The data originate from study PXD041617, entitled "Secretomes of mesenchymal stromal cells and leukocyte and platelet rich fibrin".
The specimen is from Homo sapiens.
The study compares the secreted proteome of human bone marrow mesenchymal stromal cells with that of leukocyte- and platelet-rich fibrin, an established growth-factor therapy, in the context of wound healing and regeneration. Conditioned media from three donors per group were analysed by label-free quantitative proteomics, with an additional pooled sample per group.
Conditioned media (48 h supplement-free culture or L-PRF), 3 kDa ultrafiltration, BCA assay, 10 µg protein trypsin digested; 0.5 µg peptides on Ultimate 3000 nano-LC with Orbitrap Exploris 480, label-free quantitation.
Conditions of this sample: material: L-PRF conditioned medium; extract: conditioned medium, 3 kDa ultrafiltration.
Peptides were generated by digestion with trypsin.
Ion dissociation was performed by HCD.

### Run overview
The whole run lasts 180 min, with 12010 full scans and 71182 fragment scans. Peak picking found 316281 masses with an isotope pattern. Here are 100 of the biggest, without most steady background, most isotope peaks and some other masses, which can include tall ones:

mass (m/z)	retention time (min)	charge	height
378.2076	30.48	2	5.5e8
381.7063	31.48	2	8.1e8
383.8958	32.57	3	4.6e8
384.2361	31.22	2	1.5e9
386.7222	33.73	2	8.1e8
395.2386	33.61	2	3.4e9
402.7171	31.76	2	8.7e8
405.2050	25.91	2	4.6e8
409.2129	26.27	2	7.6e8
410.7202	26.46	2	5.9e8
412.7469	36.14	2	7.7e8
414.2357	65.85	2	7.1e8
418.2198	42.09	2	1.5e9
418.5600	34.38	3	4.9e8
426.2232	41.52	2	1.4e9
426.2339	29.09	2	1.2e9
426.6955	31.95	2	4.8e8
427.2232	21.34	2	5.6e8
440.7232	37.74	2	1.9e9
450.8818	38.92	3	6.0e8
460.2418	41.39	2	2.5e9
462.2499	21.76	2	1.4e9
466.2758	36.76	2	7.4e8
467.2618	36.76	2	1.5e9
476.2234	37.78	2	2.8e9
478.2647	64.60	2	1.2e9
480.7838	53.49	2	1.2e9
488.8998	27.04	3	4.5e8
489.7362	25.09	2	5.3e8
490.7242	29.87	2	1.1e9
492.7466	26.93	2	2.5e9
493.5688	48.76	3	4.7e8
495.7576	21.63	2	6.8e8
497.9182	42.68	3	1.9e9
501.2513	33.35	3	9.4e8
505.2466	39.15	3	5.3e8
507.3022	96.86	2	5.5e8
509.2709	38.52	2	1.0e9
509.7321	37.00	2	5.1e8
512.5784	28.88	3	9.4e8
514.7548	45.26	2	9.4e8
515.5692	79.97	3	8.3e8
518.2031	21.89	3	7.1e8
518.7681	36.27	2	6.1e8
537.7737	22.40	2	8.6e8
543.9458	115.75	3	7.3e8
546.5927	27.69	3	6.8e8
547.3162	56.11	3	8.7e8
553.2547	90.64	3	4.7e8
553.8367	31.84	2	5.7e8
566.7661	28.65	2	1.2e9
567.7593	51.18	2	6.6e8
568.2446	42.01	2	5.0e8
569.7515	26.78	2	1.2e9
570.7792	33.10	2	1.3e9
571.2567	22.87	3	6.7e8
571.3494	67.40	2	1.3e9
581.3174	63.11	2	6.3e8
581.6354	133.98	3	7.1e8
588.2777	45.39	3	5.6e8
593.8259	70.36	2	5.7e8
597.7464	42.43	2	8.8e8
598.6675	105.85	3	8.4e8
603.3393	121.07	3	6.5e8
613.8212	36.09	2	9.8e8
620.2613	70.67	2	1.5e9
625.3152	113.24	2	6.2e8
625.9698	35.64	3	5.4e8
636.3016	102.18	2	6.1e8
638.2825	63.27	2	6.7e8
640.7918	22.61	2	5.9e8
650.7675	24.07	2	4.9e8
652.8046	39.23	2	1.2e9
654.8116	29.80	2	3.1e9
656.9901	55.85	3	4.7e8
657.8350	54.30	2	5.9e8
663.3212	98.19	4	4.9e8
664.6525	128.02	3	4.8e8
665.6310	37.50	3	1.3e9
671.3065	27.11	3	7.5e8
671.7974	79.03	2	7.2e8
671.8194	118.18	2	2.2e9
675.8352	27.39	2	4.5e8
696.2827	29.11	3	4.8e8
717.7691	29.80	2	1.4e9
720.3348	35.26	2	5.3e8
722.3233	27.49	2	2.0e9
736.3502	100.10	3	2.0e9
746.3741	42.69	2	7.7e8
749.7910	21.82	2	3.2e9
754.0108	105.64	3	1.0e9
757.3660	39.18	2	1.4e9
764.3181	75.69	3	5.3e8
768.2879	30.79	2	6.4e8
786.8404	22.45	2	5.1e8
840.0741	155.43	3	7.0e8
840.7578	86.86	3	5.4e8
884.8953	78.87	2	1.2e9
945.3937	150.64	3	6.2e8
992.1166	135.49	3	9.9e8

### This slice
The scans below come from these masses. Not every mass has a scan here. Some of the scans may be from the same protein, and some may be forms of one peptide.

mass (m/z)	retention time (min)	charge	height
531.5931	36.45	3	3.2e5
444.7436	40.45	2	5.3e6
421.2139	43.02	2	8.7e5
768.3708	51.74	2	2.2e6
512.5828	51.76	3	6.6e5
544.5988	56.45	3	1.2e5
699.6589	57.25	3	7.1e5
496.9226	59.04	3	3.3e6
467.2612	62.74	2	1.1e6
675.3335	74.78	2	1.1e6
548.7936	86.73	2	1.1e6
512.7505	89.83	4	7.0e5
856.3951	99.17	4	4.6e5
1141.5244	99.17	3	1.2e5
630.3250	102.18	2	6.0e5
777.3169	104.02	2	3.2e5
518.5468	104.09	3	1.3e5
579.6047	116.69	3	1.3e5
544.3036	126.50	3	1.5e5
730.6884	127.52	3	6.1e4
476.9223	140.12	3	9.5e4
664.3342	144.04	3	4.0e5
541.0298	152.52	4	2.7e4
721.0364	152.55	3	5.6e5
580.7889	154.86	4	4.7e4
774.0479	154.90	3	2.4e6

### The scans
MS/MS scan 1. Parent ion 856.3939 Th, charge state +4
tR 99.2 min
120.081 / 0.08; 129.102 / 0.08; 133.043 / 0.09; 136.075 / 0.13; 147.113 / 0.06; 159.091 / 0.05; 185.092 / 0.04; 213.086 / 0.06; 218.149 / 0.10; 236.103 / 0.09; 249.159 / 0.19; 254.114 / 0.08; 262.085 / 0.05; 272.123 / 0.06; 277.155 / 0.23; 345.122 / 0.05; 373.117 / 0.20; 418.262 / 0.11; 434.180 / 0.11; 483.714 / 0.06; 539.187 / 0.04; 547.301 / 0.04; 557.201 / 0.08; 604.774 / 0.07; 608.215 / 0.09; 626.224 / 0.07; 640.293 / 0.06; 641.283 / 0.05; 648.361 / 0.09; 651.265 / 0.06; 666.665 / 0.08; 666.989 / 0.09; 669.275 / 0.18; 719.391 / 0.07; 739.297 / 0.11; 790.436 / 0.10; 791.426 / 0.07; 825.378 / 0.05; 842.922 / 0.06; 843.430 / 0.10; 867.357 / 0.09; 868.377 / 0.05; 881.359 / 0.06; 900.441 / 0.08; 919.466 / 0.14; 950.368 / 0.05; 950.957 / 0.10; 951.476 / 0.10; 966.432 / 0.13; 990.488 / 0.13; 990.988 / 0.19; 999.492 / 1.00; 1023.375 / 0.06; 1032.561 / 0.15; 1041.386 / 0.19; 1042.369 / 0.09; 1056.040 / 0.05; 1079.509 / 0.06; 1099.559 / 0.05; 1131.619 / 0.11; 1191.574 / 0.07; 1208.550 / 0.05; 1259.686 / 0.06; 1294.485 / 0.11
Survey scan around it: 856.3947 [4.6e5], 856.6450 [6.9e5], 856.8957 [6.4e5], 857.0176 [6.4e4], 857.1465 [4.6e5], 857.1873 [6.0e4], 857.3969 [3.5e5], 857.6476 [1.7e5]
Potential peptides:
- IYMTC[Carbamidomethyl]PDC[Carbamidomethyl]PSSIPTDSSNHQVLEAATESLAK (confidence 99%)
From: Fetuin-B (FETUB, Q9UGM5)
Explained peaks: y19^2 (999.492), b2 (277.155), C[Carbamidomethyl]PD internal (373.117), y19-NH3^2 (990.988), a2 (249.159), b8 (1041.386), b5 (669.275), y10 (1032.561), y9 (919.466), imm(Y) (136.075), y19-H2O^2 (990.488), y11 (1131.619), b11-H2O (1294.485), y4 (418.262), y18^2 (950.957), y16^2 M+1 (843.430), y2 (218.149), y8 (790.436), imm(C(cam)) (133.043), y6 (648.361), PSS-H2O internal (254.114), y19^3 (666.665), y17^2 (900.441), PDC[Carbamidomethyl]PS internal (557.201), y1-H2O (129.102), y23^2 (1191.574), y7 (719.391), y12 (1259.686), y1 (147.113), b8-H2O (1023.375), b5-H2O (651.265), b7 (881.359), PSS internal (272.123), PD internal (213.086), y16^2 (842.922), a5 (641.283), TC[Carbamidomethyl] internal (262.085), y21^2 (1099.559), y20^2 (1056.040), C[Carbamidomethyl]PS internal (345.122), y5 (547.301), PS internal (185.092)

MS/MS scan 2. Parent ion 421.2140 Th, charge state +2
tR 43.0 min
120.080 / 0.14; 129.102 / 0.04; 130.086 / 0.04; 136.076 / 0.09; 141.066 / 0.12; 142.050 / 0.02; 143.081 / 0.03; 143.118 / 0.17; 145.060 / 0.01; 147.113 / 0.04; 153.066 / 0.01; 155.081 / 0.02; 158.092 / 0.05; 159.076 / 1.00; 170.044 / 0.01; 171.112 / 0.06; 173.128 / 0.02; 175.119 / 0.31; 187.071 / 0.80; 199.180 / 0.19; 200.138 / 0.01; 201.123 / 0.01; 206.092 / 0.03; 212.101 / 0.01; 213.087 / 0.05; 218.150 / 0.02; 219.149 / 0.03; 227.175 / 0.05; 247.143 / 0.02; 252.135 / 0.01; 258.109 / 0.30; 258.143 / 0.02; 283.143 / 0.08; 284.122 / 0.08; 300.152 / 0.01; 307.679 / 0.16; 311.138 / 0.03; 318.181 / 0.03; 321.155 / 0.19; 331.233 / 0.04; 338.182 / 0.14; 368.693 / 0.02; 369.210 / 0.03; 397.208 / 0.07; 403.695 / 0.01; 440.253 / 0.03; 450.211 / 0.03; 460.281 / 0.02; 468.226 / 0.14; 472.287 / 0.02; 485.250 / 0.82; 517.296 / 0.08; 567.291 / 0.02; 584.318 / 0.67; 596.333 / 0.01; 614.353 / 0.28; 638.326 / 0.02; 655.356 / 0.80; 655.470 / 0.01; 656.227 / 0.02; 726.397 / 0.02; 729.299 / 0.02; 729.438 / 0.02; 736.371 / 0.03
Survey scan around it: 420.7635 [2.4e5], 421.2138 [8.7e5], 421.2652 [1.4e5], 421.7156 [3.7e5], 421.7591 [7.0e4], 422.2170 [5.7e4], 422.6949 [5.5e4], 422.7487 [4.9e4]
Potential peptides:
- DAAVFYR (confidence 99%)
From: Neutrophil collagenase (MMP8, P22894)
Explained peaks: a2 (159.076), y3 (485.250), b2 (187.071), y5 (655.356), y4 (584.318), y1 (175.119), b3 (258.109), y2-NH3 (321.155), AV-CO internal (143.118), y2 (338.182), y3-NH3 (468.226), imm(F) (120.080), imm(Y) (136.076), FY-CO internal (283.143), AV internal (171.112), y1-NH3 (158.092), FY internal (311.138), AVF internal (318.181), VF-CO internal (219.149), AA internal (143.081), VF internal (247.143), y4-NH3 (567.291), y6 (726.397), y5-NH3 (638.326)

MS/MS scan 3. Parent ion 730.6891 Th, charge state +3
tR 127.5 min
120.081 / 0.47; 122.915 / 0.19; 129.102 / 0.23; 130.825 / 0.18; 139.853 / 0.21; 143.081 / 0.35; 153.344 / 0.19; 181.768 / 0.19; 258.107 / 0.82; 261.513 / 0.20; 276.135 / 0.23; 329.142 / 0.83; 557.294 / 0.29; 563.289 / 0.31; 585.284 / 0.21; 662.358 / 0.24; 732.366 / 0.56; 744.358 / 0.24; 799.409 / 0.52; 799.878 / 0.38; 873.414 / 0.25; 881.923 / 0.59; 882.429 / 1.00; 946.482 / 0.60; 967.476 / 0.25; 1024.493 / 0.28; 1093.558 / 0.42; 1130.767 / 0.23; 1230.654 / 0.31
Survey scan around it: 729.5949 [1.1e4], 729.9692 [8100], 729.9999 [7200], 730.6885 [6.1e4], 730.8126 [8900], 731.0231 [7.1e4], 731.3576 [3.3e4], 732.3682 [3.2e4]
Potential peptides:
- [Carbamyl]-VDAVFQQEHFFHVFSGPR (confidence 85%)
- other (confidence 15%)
From: Neutrophil collagenase (MMP8, P22894)
Explained peaks: y14^2 M+1 (882.429), b3 (329.142), b2 (258.107), y8 (946.482), y14^2 (881.923), y7 (799.409), imm(F) (120.081), y9 (1093.558), y13-NH3^2 (799.878), b1 (143.081), y5 (563.289), y17^2 (1024.493), y14-NH3^2 (873.414), y6 (662.358), y12^2 (744.358), FQ internal (276.135)

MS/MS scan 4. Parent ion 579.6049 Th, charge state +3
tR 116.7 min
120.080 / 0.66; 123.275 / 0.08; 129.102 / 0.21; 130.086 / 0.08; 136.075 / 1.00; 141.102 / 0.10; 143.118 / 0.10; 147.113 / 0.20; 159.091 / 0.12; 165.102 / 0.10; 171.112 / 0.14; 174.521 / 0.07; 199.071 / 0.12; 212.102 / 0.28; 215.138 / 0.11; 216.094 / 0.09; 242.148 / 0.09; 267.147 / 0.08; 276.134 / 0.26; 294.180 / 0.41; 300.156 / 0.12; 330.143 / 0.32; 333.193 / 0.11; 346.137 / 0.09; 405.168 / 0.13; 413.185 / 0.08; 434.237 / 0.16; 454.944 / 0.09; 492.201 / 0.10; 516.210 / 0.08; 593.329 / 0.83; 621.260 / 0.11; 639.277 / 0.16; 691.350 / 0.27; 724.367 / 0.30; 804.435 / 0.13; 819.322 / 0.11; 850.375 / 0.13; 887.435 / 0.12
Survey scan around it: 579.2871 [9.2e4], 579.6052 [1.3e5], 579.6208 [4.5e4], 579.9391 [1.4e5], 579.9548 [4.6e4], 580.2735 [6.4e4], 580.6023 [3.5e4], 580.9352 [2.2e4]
Potential peptides:
- FQEFSPNYMGLEFK (confidence 99%)
From: Ephrin-B1 (EFNB1, P98172)
Explained peaks: imm(Y) (136.075), y5 (593.329), imm(F) (120.080), y2 (294.180), y6 (724.367), PN internal (212.102), b2 (276.134), y1-H2O (129.102), y1 (147.113), b5 (639.277), GL internal (171.112), b7 (850.375), y7 (887.435), GLE internal (300.156), b5-H2O (621.260), GL-CO internal (143.118), y1-NH3 (130.086)

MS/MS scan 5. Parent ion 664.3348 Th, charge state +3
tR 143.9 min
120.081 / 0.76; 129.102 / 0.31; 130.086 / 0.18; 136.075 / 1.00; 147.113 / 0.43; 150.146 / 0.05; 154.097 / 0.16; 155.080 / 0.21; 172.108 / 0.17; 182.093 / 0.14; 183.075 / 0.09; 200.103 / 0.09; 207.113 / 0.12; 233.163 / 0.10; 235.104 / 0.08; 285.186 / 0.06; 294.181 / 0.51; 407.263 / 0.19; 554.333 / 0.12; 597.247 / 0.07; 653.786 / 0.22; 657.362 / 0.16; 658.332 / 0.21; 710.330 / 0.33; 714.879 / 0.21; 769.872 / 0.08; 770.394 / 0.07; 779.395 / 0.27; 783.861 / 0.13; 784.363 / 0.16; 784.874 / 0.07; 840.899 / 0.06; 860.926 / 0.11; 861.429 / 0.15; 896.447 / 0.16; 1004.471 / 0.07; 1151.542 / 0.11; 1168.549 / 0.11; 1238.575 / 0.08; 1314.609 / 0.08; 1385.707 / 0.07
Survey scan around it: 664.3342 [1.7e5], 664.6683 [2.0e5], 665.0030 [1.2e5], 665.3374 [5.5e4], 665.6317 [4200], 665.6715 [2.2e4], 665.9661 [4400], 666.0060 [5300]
Potential peptides:
- QAAYEDFDRDLIFLFK (confidence 99%)
From: Neutrophil collagenase (MMP8, P22894)
Explained peaks: imm(Y) (136.075), imm(F) (120.081), y2 (294.181), y1 (147.113), b12-H2O^2 (710.330), y1-H2O (129.102), y12^2 (779.395), b11-H2O^2 (653.786), y11^2 (714.879), parent-H2O^3 (658.332), y3 (407.263), y1-NH3 (130.086), a2 (172.108), y10^2 (657.362), y14^2 (896.447), b13-NH3^2 (784.363), y13^2 M+1 (861.429), b2-H2O (182.093), b13-H2O^2 (783.861), y4 (554.333), y13^2 (860.926), b2 (200.103), b2-NH3 (183.075), y12-H2O^2 (770.394), b10-H2O^2 (597.247), b14-NH3^2 (840.899)

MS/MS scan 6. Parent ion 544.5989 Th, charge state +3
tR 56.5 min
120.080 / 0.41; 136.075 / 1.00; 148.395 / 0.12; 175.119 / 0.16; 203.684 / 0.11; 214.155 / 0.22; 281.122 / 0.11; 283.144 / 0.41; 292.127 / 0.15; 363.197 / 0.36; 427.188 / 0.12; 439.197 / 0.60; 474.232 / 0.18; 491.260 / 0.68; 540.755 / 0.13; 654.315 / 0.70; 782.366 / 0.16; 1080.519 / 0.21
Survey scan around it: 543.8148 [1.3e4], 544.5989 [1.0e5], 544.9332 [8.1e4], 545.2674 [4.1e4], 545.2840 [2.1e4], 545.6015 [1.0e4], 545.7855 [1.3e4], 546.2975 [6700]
Potential peptides:
- FYQLPSNQYQSTR (confidence 99%)
From: Neutrophil collagenase (MMP8, P22894)
Explained peaks: imm(Y) (136.075), y5 (654.315), y4 (491.260), b3 (439.197), imm(F) (120.080), a2 (283.144), y3 (363.197), y9 (1080.519), y4-NH3 (474.232), y1 (175.119), y6 (782.366), YQ internal (292.127), y9^2 (540.755)

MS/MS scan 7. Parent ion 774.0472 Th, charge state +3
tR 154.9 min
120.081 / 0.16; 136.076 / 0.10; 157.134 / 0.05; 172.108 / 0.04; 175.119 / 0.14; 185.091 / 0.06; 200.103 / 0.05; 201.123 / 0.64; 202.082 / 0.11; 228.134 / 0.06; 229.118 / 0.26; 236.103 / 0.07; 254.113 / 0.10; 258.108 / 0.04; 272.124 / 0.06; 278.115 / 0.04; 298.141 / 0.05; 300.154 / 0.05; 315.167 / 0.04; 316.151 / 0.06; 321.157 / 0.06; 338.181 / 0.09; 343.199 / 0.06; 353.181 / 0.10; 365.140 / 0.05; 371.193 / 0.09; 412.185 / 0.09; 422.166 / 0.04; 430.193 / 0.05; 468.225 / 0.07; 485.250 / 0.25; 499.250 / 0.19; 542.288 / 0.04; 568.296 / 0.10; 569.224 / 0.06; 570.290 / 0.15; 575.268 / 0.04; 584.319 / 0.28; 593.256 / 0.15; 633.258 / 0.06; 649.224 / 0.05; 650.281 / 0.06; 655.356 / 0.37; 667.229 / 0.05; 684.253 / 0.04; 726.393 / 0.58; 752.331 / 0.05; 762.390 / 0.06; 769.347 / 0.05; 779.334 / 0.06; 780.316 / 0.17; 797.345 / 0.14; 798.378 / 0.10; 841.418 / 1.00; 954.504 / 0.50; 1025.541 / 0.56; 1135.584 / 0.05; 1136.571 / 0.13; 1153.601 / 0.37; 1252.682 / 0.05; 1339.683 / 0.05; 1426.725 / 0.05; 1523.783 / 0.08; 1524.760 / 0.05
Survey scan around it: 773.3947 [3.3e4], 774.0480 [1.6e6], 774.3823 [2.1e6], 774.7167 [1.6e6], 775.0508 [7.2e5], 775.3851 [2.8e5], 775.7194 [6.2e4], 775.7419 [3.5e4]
Against scan 2, this peptide measures about 1478.71 Da heavier. Recurring here: that scan's y1, y2, y3, y4, y5 and y6.
Potential peptides:
- DISNYGFPSSVQAIDAAVFYR (confidence 99%)
From: Neutrophil collagenase (MMP8, P22894)
Explained peaks: y7 (841.418), a2 (201.123), y6 (726.393), y9 (1025.541), y8 (954.504), y5 (655.356), y10 (1153.601), y4 (584.319), b2 (229.118), y3 (485.250), PSSVQ internal (499.250), b7-NH3 (780.316), imm(F) (120.081), PSSVQA internal (570.290), b5 (593.256), b7 (797.345), y1 (175.119), y10-NH3 (1136.571), SN internal (202.082), y10-H2O^2 (568.296), PSS-H2O internal (254.113), imm(Y) (136.076), PSSV internal (371.193), y2 (338.181), b4-H2O (412.185), y14 (1523.783), y3-NH3 (468.225), PS internal (185.091), PSS internal (272.124), b6 (650.281), b7-H2O (779.334), VQ internal (228.134), y14^2 (762.390), b3 (316.151), y2-NH3 (321.157), b4 (430.193), b3-H2O (298.141), QA internal (200.103), a7 (769.347), y13 (1426.725), y10-H2O (1135.584), AID internal (300.154), ISN internal (315.167), NY internal (278.115), DAA internal (258.108), SNYG internal (422.166), QA-CO internal (172.108)

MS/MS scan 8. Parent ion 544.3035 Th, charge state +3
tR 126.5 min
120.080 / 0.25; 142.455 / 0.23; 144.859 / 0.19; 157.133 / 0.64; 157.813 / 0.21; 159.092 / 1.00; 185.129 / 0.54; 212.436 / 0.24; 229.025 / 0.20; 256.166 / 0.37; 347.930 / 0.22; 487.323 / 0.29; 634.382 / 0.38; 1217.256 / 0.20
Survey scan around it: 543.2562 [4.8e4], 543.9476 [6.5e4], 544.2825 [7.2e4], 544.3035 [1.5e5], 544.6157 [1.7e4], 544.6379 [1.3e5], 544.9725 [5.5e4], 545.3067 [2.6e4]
Potential peptides:
- LAALADQWQFLVQK (confidence 90%)
From: Spectrin alpha chain, non-erythrocytic 1 (SPTAN1, Q13813)
Explained peaks: imm(W) (159.092), a2 (157.133), b2 (185.129), y5 (634.382), b3 (256.166), y4 (487.323), imm(F) (120.080)

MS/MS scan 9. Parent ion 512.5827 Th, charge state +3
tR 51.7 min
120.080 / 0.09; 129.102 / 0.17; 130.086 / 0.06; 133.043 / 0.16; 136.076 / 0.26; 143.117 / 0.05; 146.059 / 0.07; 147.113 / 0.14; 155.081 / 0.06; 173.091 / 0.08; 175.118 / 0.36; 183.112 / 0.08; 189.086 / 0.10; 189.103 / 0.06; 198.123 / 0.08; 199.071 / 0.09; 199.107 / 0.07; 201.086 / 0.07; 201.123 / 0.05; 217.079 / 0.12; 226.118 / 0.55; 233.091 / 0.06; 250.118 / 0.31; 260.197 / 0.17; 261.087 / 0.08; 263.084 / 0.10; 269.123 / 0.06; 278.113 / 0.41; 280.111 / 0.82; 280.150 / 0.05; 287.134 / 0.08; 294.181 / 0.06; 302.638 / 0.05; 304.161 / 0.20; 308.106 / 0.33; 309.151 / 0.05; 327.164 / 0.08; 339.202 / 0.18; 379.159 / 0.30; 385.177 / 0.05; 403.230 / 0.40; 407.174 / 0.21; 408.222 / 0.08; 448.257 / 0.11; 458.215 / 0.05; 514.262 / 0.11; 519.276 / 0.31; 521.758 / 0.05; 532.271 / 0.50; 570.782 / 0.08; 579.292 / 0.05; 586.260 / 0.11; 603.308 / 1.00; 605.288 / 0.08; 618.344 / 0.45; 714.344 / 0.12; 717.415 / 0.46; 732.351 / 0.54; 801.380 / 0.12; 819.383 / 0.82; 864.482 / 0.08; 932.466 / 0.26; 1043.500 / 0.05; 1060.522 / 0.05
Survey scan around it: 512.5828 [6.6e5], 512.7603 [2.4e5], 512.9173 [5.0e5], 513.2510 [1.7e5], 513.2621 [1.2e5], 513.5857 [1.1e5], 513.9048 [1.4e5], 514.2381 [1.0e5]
Potential peptides:
- NYTPQLSEAEVER (confidence 99%)
From: Neutrophil collagenase (MMP8, P22894)
Explained peaks: y5 (603.308), y7 (819.383), PQ internal (226.118), y6 (732.351), y4 (532.271), b2 (278.113), y3 (403.230), y1 (175.118), a2 (250.118), b3 (379.159), imm(Y) (136.076), y8 (932.466), y2 (304.161), PQL internal (339.202), y6-H2O (714.344), y7-H2O (801.380), y4-H2O (514.262), b5-H2O (586.260), PQ-CO internal (198.123), b2-NH3 (261.087), LS-H2O internal (183.112), TPQ internal (327.164), y10-NH3^2 (570.782), y2-NH3 (287.134), EA-CO internal (173.091), TP internal (199.107), EA internal (201.086), y9 (1060.522), y9-NH3 (1043.500), LS internal (201.123), y9-H2O^2 (521.758), y10^2 (579.292)

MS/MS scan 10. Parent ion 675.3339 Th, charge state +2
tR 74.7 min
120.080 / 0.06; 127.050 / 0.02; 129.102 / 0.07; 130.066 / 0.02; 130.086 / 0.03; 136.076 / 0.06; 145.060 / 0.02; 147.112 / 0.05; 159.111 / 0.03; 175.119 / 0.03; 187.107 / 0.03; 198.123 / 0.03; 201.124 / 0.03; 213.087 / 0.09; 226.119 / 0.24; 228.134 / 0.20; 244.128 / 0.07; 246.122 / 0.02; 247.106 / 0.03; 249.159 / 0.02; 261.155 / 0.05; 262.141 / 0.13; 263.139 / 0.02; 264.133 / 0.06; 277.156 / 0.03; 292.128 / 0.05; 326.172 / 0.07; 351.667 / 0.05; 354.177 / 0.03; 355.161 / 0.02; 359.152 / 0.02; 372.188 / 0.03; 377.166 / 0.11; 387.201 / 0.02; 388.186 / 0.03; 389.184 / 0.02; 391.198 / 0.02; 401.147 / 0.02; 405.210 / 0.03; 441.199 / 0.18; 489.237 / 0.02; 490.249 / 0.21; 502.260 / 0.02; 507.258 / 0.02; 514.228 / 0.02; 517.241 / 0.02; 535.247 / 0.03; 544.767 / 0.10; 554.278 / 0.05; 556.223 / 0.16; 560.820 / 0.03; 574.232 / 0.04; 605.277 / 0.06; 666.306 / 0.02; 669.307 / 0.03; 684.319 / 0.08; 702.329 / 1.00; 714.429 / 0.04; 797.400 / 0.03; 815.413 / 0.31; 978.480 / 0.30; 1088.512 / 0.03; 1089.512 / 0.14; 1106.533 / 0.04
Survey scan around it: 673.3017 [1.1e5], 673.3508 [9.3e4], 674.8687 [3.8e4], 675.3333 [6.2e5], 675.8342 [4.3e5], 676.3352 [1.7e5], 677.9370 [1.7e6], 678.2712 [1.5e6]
Potential peptides:
- GSVQYLPDLDDK (confidence 99%)
From: Fetuin-B (FETUB, Q9UGM5)
Explained peaks: y6 (702.329), y7 (815.413), y8 (978.480), b3-H2O (226.119), y4 (490.249), VQ internal (228.134), PDLD internal (441.199), PDLDD internal (556.223), y9-NH3 (1089.512), y2 (262.141), y3 (377.166), y9-H2O^2 (544.767), PD internal (213.087), y6-H2O (684.319), y1-H2O (129.102), LPD internal (326.172), b3 (244.128), imm(Y) (136.076), QY-CO internal (264.133), y5 (605.277), y1 (147.112), y6^2 (351.667), QY internal (292.128), y9 (1106.533), SV-CO internal (159.111), b4 (372.188), b4-H2O (354.177), y1-NH3 (130.086), b5 (535.247), SV internal (187.107), y7-H2O (797.400), QYL internal (405.210), b10 (1088.512), YL internal (277.156), b2-H2O (127.050), b5-H2O (517.241), b4-NH3 (355.161), YL-CO internal (249.159), YLPD internal (489.237), b2 (145.060), VQY internal (391.198), a5 (507.258), y3-H2O (359.152)

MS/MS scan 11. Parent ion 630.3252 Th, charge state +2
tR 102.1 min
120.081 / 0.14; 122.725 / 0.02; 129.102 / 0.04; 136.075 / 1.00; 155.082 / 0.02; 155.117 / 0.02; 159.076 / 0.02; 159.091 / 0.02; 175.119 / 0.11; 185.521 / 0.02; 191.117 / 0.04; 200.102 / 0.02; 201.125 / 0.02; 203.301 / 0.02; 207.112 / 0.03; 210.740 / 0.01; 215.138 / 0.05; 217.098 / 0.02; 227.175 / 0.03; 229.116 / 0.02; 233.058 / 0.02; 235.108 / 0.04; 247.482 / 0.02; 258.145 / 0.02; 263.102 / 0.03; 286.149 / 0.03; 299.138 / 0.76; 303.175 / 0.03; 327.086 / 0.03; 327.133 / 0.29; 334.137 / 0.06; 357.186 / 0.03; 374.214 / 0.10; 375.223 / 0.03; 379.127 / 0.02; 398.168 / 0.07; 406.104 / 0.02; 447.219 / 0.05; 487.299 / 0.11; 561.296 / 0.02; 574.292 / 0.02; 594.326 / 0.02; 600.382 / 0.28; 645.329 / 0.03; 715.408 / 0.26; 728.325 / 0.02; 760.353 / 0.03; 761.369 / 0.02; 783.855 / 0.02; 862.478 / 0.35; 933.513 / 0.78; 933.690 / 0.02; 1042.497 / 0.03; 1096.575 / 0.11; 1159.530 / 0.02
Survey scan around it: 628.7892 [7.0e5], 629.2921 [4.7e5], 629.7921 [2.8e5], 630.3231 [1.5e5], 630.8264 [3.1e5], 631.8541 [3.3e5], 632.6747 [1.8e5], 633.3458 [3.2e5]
Potential peptides:
- YYAFDLIAQR (confidence 99%)
From: Neutrophil collagenase (MMP8, P22894)
Explained peaks: imm(Y) (136.075), y8 (933.513), a2 (299.138), y7 (862.478), b2 (327.133), y5 (600.382), y6 (715.408), imm(F) (120.081), y1 (175.119), y4 (487.299), y9 (1096.575), y3 (374.214), b3 (398.168), AFD internal (334.137), YA internal (235.108), y3-NH3 (357.186), YA-CO internal (207.112), y2 (303.175), FD internal (263.102), LI internal (227.175), y2-NH3 (286.149), DL internal (229.116), AQ internal (200.102)

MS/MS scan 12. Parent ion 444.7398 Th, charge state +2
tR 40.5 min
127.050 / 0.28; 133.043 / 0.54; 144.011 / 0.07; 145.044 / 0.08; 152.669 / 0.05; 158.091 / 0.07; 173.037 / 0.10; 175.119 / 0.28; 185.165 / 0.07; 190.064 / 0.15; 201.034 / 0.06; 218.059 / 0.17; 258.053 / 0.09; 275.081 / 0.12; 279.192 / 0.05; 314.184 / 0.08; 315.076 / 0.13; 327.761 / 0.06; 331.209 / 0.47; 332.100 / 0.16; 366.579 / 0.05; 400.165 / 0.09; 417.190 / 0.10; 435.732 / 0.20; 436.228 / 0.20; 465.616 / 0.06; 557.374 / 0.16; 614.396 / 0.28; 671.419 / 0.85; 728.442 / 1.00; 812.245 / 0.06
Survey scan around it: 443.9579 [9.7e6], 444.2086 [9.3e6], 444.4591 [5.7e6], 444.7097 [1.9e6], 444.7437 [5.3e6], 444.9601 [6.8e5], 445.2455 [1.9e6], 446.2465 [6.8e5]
Potential peptides:
- C[Carbamidomethyl]GGGLLGVR (confidence 99%)
From: Versican core protein (VCAN, P13611)
Explained peaks: y8 (728.442), y7 (671.419), a1 (133.043), y3 (331.209), y1 (175.119), y6 (614.396), parent-NH3^2 (436.228), parent-H2O^2 (435.732), b2 (218.059), y5 (557.374), b4 (332.100), a2 (190.064), b3 (275.081), y3-NH3 (314.184), y1-NH3 (158.091), y5^2 (279.192)

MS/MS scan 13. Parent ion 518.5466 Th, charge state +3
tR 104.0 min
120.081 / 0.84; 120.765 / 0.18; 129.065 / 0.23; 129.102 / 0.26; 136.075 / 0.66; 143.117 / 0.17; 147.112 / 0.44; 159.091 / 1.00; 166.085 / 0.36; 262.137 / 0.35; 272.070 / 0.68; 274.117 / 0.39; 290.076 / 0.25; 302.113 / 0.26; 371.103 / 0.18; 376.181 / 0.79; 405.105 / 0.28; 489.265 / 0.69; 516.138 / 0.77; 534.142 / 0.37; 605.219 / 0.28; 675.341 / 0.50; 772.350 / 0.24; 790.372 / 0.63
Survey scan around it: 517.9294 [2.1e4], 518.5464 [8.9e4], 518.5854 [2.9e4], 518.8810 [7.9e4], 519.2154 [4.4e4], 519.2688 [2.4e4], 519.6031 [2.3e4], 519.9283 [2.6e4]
Potential peptides:
- EC[Carbamidomethyl]EDVMDWINDK (confidence 99%)
From: Spectrin alpha chain, non-erythrocytic 1 (SPTAN1, Q13813)
Explained peaks: imm(W) (159.091), y3 (376.181), b4-H2O (516.138), y4 (489.265), b2-H2O (272.070), y6 (790.372), y5 (675.341), y1 (147.112), DW-CO internal (274.117), b4 (534.142), y2 (262.137), C[Carbamidomethyl]ED internal (405.105), DW internal (302.113), y1-H2O (129.102), b2 (290.076), y6-H2O (772.350)

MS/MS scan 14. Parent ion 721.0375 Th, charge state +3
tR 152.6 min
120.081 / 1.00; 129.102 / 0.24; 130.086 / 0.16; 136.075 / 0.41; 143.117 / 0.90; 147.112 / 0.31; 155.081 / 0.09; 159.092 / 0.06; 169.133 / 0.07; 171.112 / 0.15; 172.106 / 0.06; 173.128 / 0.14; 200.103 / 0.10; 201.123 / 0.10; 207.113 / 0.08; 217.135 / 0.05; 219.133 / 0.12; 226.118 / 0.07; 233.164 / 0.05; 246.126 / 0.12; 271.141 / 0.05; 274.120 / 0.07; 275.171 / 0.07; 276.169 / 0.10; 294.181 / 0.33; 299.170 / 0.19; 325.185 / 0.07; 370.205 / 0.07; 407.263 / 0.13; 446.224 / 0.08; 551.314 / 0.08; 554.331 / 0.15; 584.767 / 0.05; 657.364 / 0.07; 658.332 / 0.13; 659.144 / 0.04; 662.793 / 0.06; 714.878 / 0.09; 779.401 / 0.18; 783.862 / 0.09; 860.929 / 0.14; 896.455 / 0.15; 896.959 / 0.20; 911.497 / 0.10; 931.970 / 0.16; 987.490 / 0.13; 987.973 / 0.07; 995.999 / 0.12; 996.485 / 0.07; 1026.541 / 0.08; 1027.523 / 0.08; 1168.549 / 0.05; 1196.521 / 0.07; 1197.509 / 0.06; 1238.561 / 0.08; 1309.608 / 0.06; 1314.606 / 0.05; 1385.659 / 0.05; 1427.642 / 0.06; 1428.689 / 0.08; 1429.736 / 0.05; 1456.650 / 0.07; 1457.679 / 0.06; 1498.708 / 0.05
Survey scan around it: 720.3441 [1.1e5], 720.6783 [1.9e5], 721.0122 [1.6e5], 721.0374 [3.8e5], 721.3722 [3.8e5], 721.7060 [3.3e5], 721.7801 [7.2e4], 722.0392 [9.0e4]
Relative to scan 5, this peptide measures about 170.11 Da heavier. Recurring here: that scan's y2, y3, y4, y10^2, y11^2, y12^2, y13^2 and y14^2. Moved by the same mass: scan 5's b2 to 370.205 (b4 here).
Potential peptides:
- GIQAAYEDFDRDLIFLFK (confidence 99%)
From: Neutrophil collagenase (MMP8, P22894)
Explained peaks: imm(F) (120.081), a2 (143.117), imm(Y) (136.075), y2 (294.181), y1 (147.112), y1-H2O (129.102), y14^2 M+1 (896.959), b3 (299.170), y12^2 (779.401), y1-NH3 (130.086), y15^2 (931.970), b2 (171.112), y4 (554.331), y14^2 (896.455), y13^2 (860.929), y3 (407.263), y16-NH3^2 (987.490), y16^2 (995.999), y2-H2O (276.169), QA internal (200.103), y11^2 (714.878), b4 (370.205), y10^2 (657.364), QA-CO internal (172.106), QAA internal (271.141)

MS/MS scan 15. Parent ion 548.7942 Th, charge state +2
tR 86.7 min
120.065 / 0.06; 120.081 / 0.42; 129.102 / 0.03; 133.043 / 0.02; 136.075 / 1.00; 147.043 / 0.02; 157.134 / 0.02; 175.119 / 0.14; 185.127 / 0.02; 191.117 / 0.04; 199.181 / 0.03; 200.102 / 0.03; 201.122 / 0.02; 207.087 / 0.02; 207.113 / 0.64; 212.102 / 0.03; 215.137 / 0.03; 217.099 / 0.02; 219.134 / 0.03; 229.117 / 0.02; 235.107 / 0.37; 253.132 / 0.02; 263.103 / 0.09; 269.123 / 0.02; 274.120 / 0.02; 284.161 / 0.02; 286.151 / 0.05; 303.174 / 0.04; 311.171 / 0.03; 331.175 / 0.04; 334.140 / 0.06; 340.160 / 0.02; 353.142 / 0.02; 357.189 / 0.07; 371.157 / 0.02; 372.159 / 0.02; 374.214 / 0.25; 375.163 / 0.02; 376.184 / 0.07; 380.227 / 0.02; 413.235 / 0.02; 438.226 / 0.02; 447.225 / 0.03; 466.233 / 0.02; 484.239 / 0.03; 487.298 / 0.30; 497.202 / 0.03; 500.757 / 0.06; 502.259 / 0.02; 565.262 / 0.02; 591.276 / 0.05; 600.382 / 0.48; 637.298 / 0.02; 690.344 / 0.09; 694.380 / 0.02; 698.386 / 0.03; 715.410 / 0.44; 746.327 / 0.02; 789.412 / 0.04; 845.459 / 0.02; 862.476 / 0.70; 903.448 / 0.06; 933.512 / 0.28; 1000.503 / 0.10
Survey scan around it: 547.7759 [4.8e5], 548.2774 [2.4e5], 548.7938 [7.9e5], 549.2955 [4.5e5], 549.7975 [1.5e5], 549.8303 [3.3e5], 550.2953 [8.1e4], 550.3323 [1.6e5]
Compared with scan 11, this peptide measures about 163.06 Da lighter. Shared peaks include that scan's y1, y2, y3, y4, y5, y6, y7 and y8. Moved by the same mass: that scan's b3 to 235.107 (b2 here).
Potential peptides:
- YAFDLIAQR (confidence 99%)
From: Neutrophil collagenase (MMP8, P22894)
Explained peaks: imm(Y) (136.075), y7 (862.476), a2 (207.113), y5 (600.382), y6 (715.410), imm(F) (120.081), b2 (235.107), y4 (487.298), y8 (933.512), y3 (374.214), y1 (175.119), FD internal (263.103), FDL internal (376.184), y3-NH3 (357.189), AFD internal (334.140), y2-NH3 (286.151), y2 (303.174), b4 (497.202), AFDL internal (447.225), y6-NH3 (698.386), AQ internal (200.102), DL internal (229.117), DL-CO internal (201.122), IA internal (185.127), b2-H2O (217.099), IA-CO internal (157.134), DLIA internal (413.235)

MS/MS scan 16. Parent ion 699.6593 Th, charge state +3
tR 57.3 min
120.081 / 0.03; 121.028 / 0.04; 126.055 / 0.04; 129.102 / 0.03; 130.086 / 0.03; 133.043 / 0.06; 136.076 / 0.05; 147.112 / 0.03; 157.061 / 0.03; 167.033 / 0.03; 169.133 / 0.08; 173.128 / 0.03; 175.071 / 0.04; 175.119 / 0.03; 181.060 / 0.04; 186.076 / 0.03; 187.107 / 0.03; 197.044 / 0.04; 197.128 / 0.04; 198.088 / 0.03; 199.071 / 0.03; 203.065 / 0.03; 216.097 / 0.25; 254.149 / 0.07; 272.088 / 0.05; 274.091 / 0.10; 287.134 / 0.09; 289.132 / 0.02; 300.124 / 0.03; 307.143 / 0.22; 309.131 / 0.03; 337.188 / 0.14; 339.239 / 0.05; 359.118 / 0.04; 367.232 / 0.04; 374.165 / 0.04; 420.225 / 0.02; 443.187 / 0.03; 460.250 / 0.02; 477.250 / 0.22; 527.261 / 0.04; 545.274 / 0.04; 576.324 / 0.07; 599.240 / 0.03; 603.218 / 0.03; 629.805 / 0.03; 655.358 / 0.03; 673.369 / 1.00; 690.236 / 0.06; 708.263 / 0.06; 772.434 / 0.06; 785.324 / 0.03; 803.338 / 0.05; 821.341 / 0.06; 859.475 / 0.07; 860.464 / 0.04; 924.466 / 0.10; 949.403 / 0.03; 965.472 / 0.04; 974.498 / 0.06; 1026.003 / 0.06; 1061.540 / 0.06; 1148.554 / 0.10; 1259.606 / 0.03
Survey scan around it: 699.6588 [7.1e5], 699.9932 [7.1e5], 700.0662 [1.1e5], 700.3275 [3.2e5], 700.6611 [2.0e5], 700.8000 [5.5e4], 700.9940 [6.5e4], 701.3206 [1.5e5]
Potential peptides:
- SQASSC[Carbamidomethyl]SLQSSDSVPVGLC[Carbamidomethyl]K (confidence 99%)
From: Fetuin-B (FETUB, Q9UGM5)
Explained peaks: y6 (673.369), b2 (216.097), y2 (307.143), y4 (477.250), y6^2 (337.188), y11 (1148.554), b3 (287.134), VP-CO internal (169.133), PVG internal (254.149), y8 (859.475), y5 (576.324), y7 (772.434), y9 (974.498), imm(C(cam)) (133.043), y10 (1061.540), b7 (708.263), b8 (821.341), b8-H2O (803.338), PVGLC[Carbamidomethyl] internal (527.261), PVGL internal (367.232), SS internal (175.071), VP internal (197.128), b4 (374.165), y12-H2O^2 (629.805), b9 (949.403), SD internal (203.065), b5-H2O (443.187), b2-NH3 (199.071), SV internal (187.107), y1-H2O (129.102), b6-H2O (603.218), y1 (147.112), SS-H2O internal (157.061), y12-NH3 (1259.606), y1-NH3 (130.086), b2-H2O (198.088), y2-H2O (289.132), y3 (420.225)

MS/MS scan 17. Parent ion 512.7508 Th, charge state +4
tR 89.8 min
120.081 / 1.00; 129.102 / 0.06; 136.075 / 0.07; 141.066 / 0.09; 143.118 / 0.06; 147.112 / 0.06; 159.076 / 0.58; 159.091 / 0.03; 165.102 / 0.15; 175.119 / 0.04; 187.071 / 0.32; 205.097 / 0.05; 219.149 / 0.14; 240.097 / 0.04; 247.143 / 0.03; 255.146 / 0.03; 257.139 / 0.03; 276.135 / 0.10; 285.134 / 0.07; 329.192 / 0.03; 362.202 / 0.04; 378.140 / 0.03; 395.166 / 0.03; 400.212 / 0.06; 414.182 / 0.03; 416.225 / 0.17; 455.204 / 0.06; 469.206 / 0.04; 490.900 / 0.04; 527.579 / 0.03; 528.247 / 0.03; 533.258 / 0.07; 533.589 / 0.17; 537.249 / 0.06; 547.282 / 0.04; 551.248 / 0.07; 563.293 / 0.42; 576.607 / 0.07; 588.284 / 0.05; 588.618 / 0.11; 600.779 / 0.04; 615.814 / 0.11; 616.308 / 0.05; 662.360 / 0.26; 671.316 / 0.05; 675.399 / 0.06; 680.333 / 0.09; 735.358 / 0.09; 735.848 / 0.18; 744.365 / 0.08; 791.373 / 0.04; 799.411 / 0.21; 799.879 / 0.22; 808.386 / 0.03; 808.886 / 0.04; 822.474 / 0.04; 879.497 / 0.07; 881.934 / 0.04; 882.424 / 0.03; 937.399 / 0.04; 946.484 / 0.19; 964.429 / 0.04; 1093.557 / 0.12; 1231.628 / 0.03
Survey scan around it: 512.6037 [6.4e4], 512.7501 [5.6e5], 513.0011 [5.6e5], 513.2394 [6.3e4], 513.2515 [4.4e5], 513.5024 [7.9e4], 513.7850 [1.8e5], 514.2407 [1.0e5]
Compared with scan 3, this peptide measures about 142.07 Da lighter. Shared peaks include that scan's y5, y6, y7, y8, y9, y12^2 and y14^2. Moved by the same mass: that scan's b3 to 187.071 (b2 here).
Potential peptides:
- DAVFQQEHFFHVFSGPR (confidence 99%)
From: Neutrophil collagenase (MMP8, P22894)
Explained peaks: imm(F) (120.081), a2 (159.076), y5 (563.293), b2 (187.071), y6 (662.360), y13-NH3^2 (799.879), y7 (799.411), y8 (946.484), y12-NH3^2 (735.848), y4 (416.225), y3^2 (165.102), VF-CO internal (219.149), y9 (1093.557), y10^2 (615.814), FQ internal (276.135), y11^2 (680.333), y12-H2O^2 (735.358), y12^2 (744.365), HF internal (285.134), y7^2 (400.212), b6-H2O (671.316), y14^3 (588.284), y1 (175.119), y14^2 (881.934), y13^2 M+1 (808.886), b8-H2O^2 (469.206), y9^2 (547.282), HF-CO internal (257.139), VF internal (247.143), y2-NH3 (255.146), y3 (329.192), QEH internal (395.166), y13^2 (808.386)

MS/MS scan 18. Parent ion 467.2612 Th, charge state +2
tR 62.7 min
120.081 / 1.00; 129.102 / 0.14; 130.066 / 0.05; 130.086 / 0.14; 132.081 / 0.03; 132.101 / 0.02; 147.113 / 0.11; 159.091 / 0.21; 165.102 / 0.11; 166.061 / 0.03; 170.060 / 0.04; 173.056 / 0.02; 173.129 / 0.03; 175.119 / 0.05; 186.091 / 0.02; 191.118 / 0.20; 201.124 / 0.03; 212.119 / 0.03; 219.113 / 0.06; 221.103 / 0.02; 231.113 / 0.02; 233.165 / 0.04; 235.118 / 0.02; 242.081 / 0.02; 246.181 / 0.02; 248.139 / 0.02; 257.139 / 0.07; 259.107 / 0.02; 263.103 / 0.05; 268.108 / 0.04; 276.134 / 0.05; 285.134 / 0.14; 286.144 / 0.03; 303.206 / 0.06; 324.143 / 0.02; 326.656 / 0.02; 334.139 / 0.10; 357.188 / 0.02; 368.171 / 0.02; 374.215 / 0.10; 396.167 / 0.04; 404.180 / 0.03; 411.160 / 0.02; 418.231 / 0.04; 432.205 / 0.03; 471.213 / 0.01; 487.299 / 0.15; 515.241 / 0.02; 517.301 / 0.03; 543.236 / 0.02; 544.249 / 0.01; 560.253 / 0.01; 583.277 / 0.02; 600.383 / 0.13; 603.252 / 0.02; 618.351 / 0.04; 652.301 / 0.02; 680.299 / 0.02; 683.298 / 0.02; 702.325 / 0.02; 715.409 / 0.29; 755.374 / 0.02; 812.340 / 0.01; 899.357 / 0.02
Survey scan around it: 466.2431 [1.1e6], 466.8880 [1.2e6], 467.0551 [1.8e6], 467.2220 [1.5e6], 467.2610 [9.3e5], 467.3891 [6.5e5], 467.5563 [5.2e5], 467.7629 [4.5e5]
Relative to scan 15, this peptide measures about 163.07 Da lighter. Shared peaks include that scan's y1, y3, y4, y5 and y6. Moved by the same mass: scan 15's b4 to 334.139 (b3 here).
Potential peptides:
- AFDLIAQR (confidence 98%)
From: Neutrophil collagenase (MMP8, P22894)
Explained peaks: imm(F) (120.081), y6 (715.409), a2 (191.118), y4 (487.299), y5 (600.383), b3 (334.139), y3 (374.215), b2 (219.113), y1 (175.119), FD internal (263.103), y3-NH3 (357.188)

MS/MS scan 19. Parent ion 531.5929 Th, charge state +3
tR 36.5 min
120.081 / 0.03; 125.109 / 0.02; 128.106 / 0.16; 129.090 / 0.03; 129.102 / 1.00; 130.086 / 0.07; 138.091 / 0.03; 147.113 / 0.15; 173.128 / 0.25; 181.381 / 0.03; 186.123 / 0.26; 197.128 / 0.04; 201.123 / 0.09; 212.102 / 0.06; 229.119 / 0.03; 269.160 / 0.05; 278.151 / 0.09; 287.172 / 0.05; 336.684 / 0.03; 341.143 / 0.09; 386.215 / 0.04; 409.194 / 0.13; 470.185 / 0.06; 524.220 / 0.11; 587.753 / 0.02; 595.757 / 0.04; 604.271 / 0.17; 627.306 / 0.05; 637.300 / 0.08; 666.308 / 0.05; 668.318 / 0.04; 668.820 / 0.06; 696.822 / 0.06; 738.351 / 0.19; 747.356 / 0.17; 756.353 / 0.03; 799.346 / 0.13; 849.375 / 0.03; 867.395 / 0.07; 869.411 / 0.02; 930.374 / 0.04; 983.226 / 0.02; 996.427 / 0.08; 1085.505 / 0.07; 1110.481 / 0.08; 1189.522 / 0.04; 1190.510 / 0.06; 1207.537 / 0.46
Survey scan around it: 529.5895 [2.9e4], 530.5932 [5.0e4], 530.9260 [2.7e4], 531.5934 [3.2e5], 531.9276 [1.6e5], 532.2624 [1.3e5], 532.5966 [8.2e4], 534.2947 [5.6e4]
Potential peptides:
- VTGKPNEETLDMMK (confidence 99%)
From: Neutrophil collagenase (MMP8, P22894)
Explained peaks: y1-H2O (129.102), y10 (1207.537), GK internal (186.123), a2 (173.128), y6 (738.351), y13^2 (747.356), y10^2 (604.271), y1 (147.113), y3 (409.194), y4 (524.220), PNE internal (341.143), b2 (201.123), y2 (278.151), y8 (996.427), y5 (637.300), y9 (1110.481), y7 (867.395), y1-NH3 (130.086), PN internal (212.102), y11^2 M+1 (668.820), PNEE internal (470.185), y12^2 (696.822), y10-NH3 (1190.510), TGK-H2O internal (269.160), TGK internal (287.172), y10-NH3^2 (595.757), y10-H2O (1189.522), y11^2 (668.318), LD internal (229.119), y7-H2O (849.375)

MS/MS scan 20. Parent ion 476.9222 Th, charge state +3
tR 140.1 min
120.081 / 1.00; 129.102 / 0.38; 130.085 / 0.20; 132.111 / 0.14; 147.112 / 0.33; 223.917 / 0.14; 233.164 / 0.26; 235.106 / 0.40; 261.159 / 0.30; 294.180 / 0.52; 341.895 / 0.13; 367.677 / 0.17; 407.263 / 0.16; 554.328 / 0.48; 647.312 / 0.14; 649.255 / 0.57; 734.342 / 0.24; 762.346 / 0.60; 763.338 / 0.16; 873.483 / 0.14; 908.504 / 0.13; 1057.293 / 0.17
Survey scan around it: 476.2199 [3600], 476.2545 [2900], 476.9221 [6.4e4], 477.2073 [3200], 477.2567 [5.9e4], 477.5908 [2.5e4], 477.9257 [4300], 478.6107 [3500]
Against scan 5, this peptide measures about 562.24 Da lighter. Shared peaks include scan 5's y1, y2, y3 and y4.
Potential peptides:
- DFDRDLIFLFK (confidence 99%)
From: Neutrophil collagenase (MMP8, P22894)
Explained peaks: imm(F) (120.081), b6 (762.346), b5 (649.255), y2 (294.180), y4 (554.328), a2 (235.106), y1-H2O (129.102), y1 (147.112), IF internal (261.159), IF-CO internal (233.164), a6 (734.342), y1-NH3 (130.085), y3 (407.263)

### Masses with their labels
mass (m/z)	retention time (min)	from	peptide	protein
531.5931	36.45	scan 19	VTGKPNEETLDMMK	MMP8
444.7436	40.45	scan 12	C[Carbamidomethyl]GGGLLGVR	VCAN
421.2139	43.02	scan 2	DAAVFYR	MMP8
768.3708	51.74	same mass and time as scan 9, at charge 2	NYTPQLSEAEVER	MMP8
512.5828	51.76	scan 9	NYTPQLSEAEVER	MMP8
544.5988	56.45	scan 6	FYQLPSNQYQSTR	MMP8
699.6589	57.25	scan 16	SQASSC[Carbamidomethyl]SLQSSDSVPVGLC[Carbamidomethyl]K	FETUB
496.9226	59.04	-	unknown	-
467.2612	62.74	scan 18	AFDLIAQR	MMP8
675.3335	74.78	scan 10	GSVQYLPDLDDK	FETUB
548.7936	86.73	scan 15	YAFDLIAQR	MMP8
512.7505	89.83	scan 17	DAVFQQEHFFHVFSGPR	MMP8
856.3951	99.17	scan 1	IYMTC[Carbamidomethyl]PDC[Carbamidomethyl]PSSIPTDSSNHQVLEAATESLAK	FETUB
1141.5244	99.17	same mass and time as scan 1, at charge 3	IYMTC[Carbamidomethyl]PDC[Carbamidomethyl]PSSIPTDSSNHQVLEAATESLAK	FETUB
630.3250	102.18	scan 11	YYAFDLIAQR	MMP8
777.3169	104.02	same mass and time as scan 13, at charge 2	EC[Carbamidomethyl]EDVMDWINDK	SPTAN1
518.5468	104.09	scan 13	EC[Carbamidomethyl]EDVMDWINDK	SPTAN1
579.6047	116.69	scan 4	FQEFSPNYMGLEFK	EFNB1
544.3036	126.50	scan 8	LAALADQWQFLVQK	SPTAN1
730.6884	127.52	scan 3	[Carbamyl]-VDAVFQQEHFFHVFSGPR	MMP8
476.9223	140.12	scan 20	DFDRDLIFLFK	MMP8
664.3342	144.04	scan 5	QAAYEDFDRDLIFLFK	MMP8
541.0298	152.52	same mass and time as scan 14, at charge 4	GIQAAYEDFDRDLIFLFK	MMP8
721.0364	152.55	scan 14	GIQAAYEDFDRDLIFLFK	MMP8
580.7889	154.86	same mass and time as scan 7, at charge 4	DISNYGFPSSVQAIDAAVFYR	MMP8
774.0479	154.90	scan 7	DISNYGFPSSVQAIDAAVFYR	MMP8

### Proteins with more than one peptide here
- Scans 1, 10 and 16: 3 peptides of Fetuin-B (FETUB, Q9UGM5). These scans cover residues 147-177, 219-238 and 302-313 of its 382 residues.
- Scans 2, 3, 5, 6, 7, 9, 11, 14, 15, 17, 18, 19 and 20: 13 peptides of Neutrophil collagenase (MMP8, P22894). These scans cover residues 40-52, 74-87, 119-131, 328-345, 364-384 and 424-451 of its 467 residues.
- Scans 8 and 13: 2 peptides of Spectrin alpha chain, non-erythrocytic 1 (SPTAN1, Q13813). These scans cover residues 157-168 and 1633-1646 of its 2472 residues.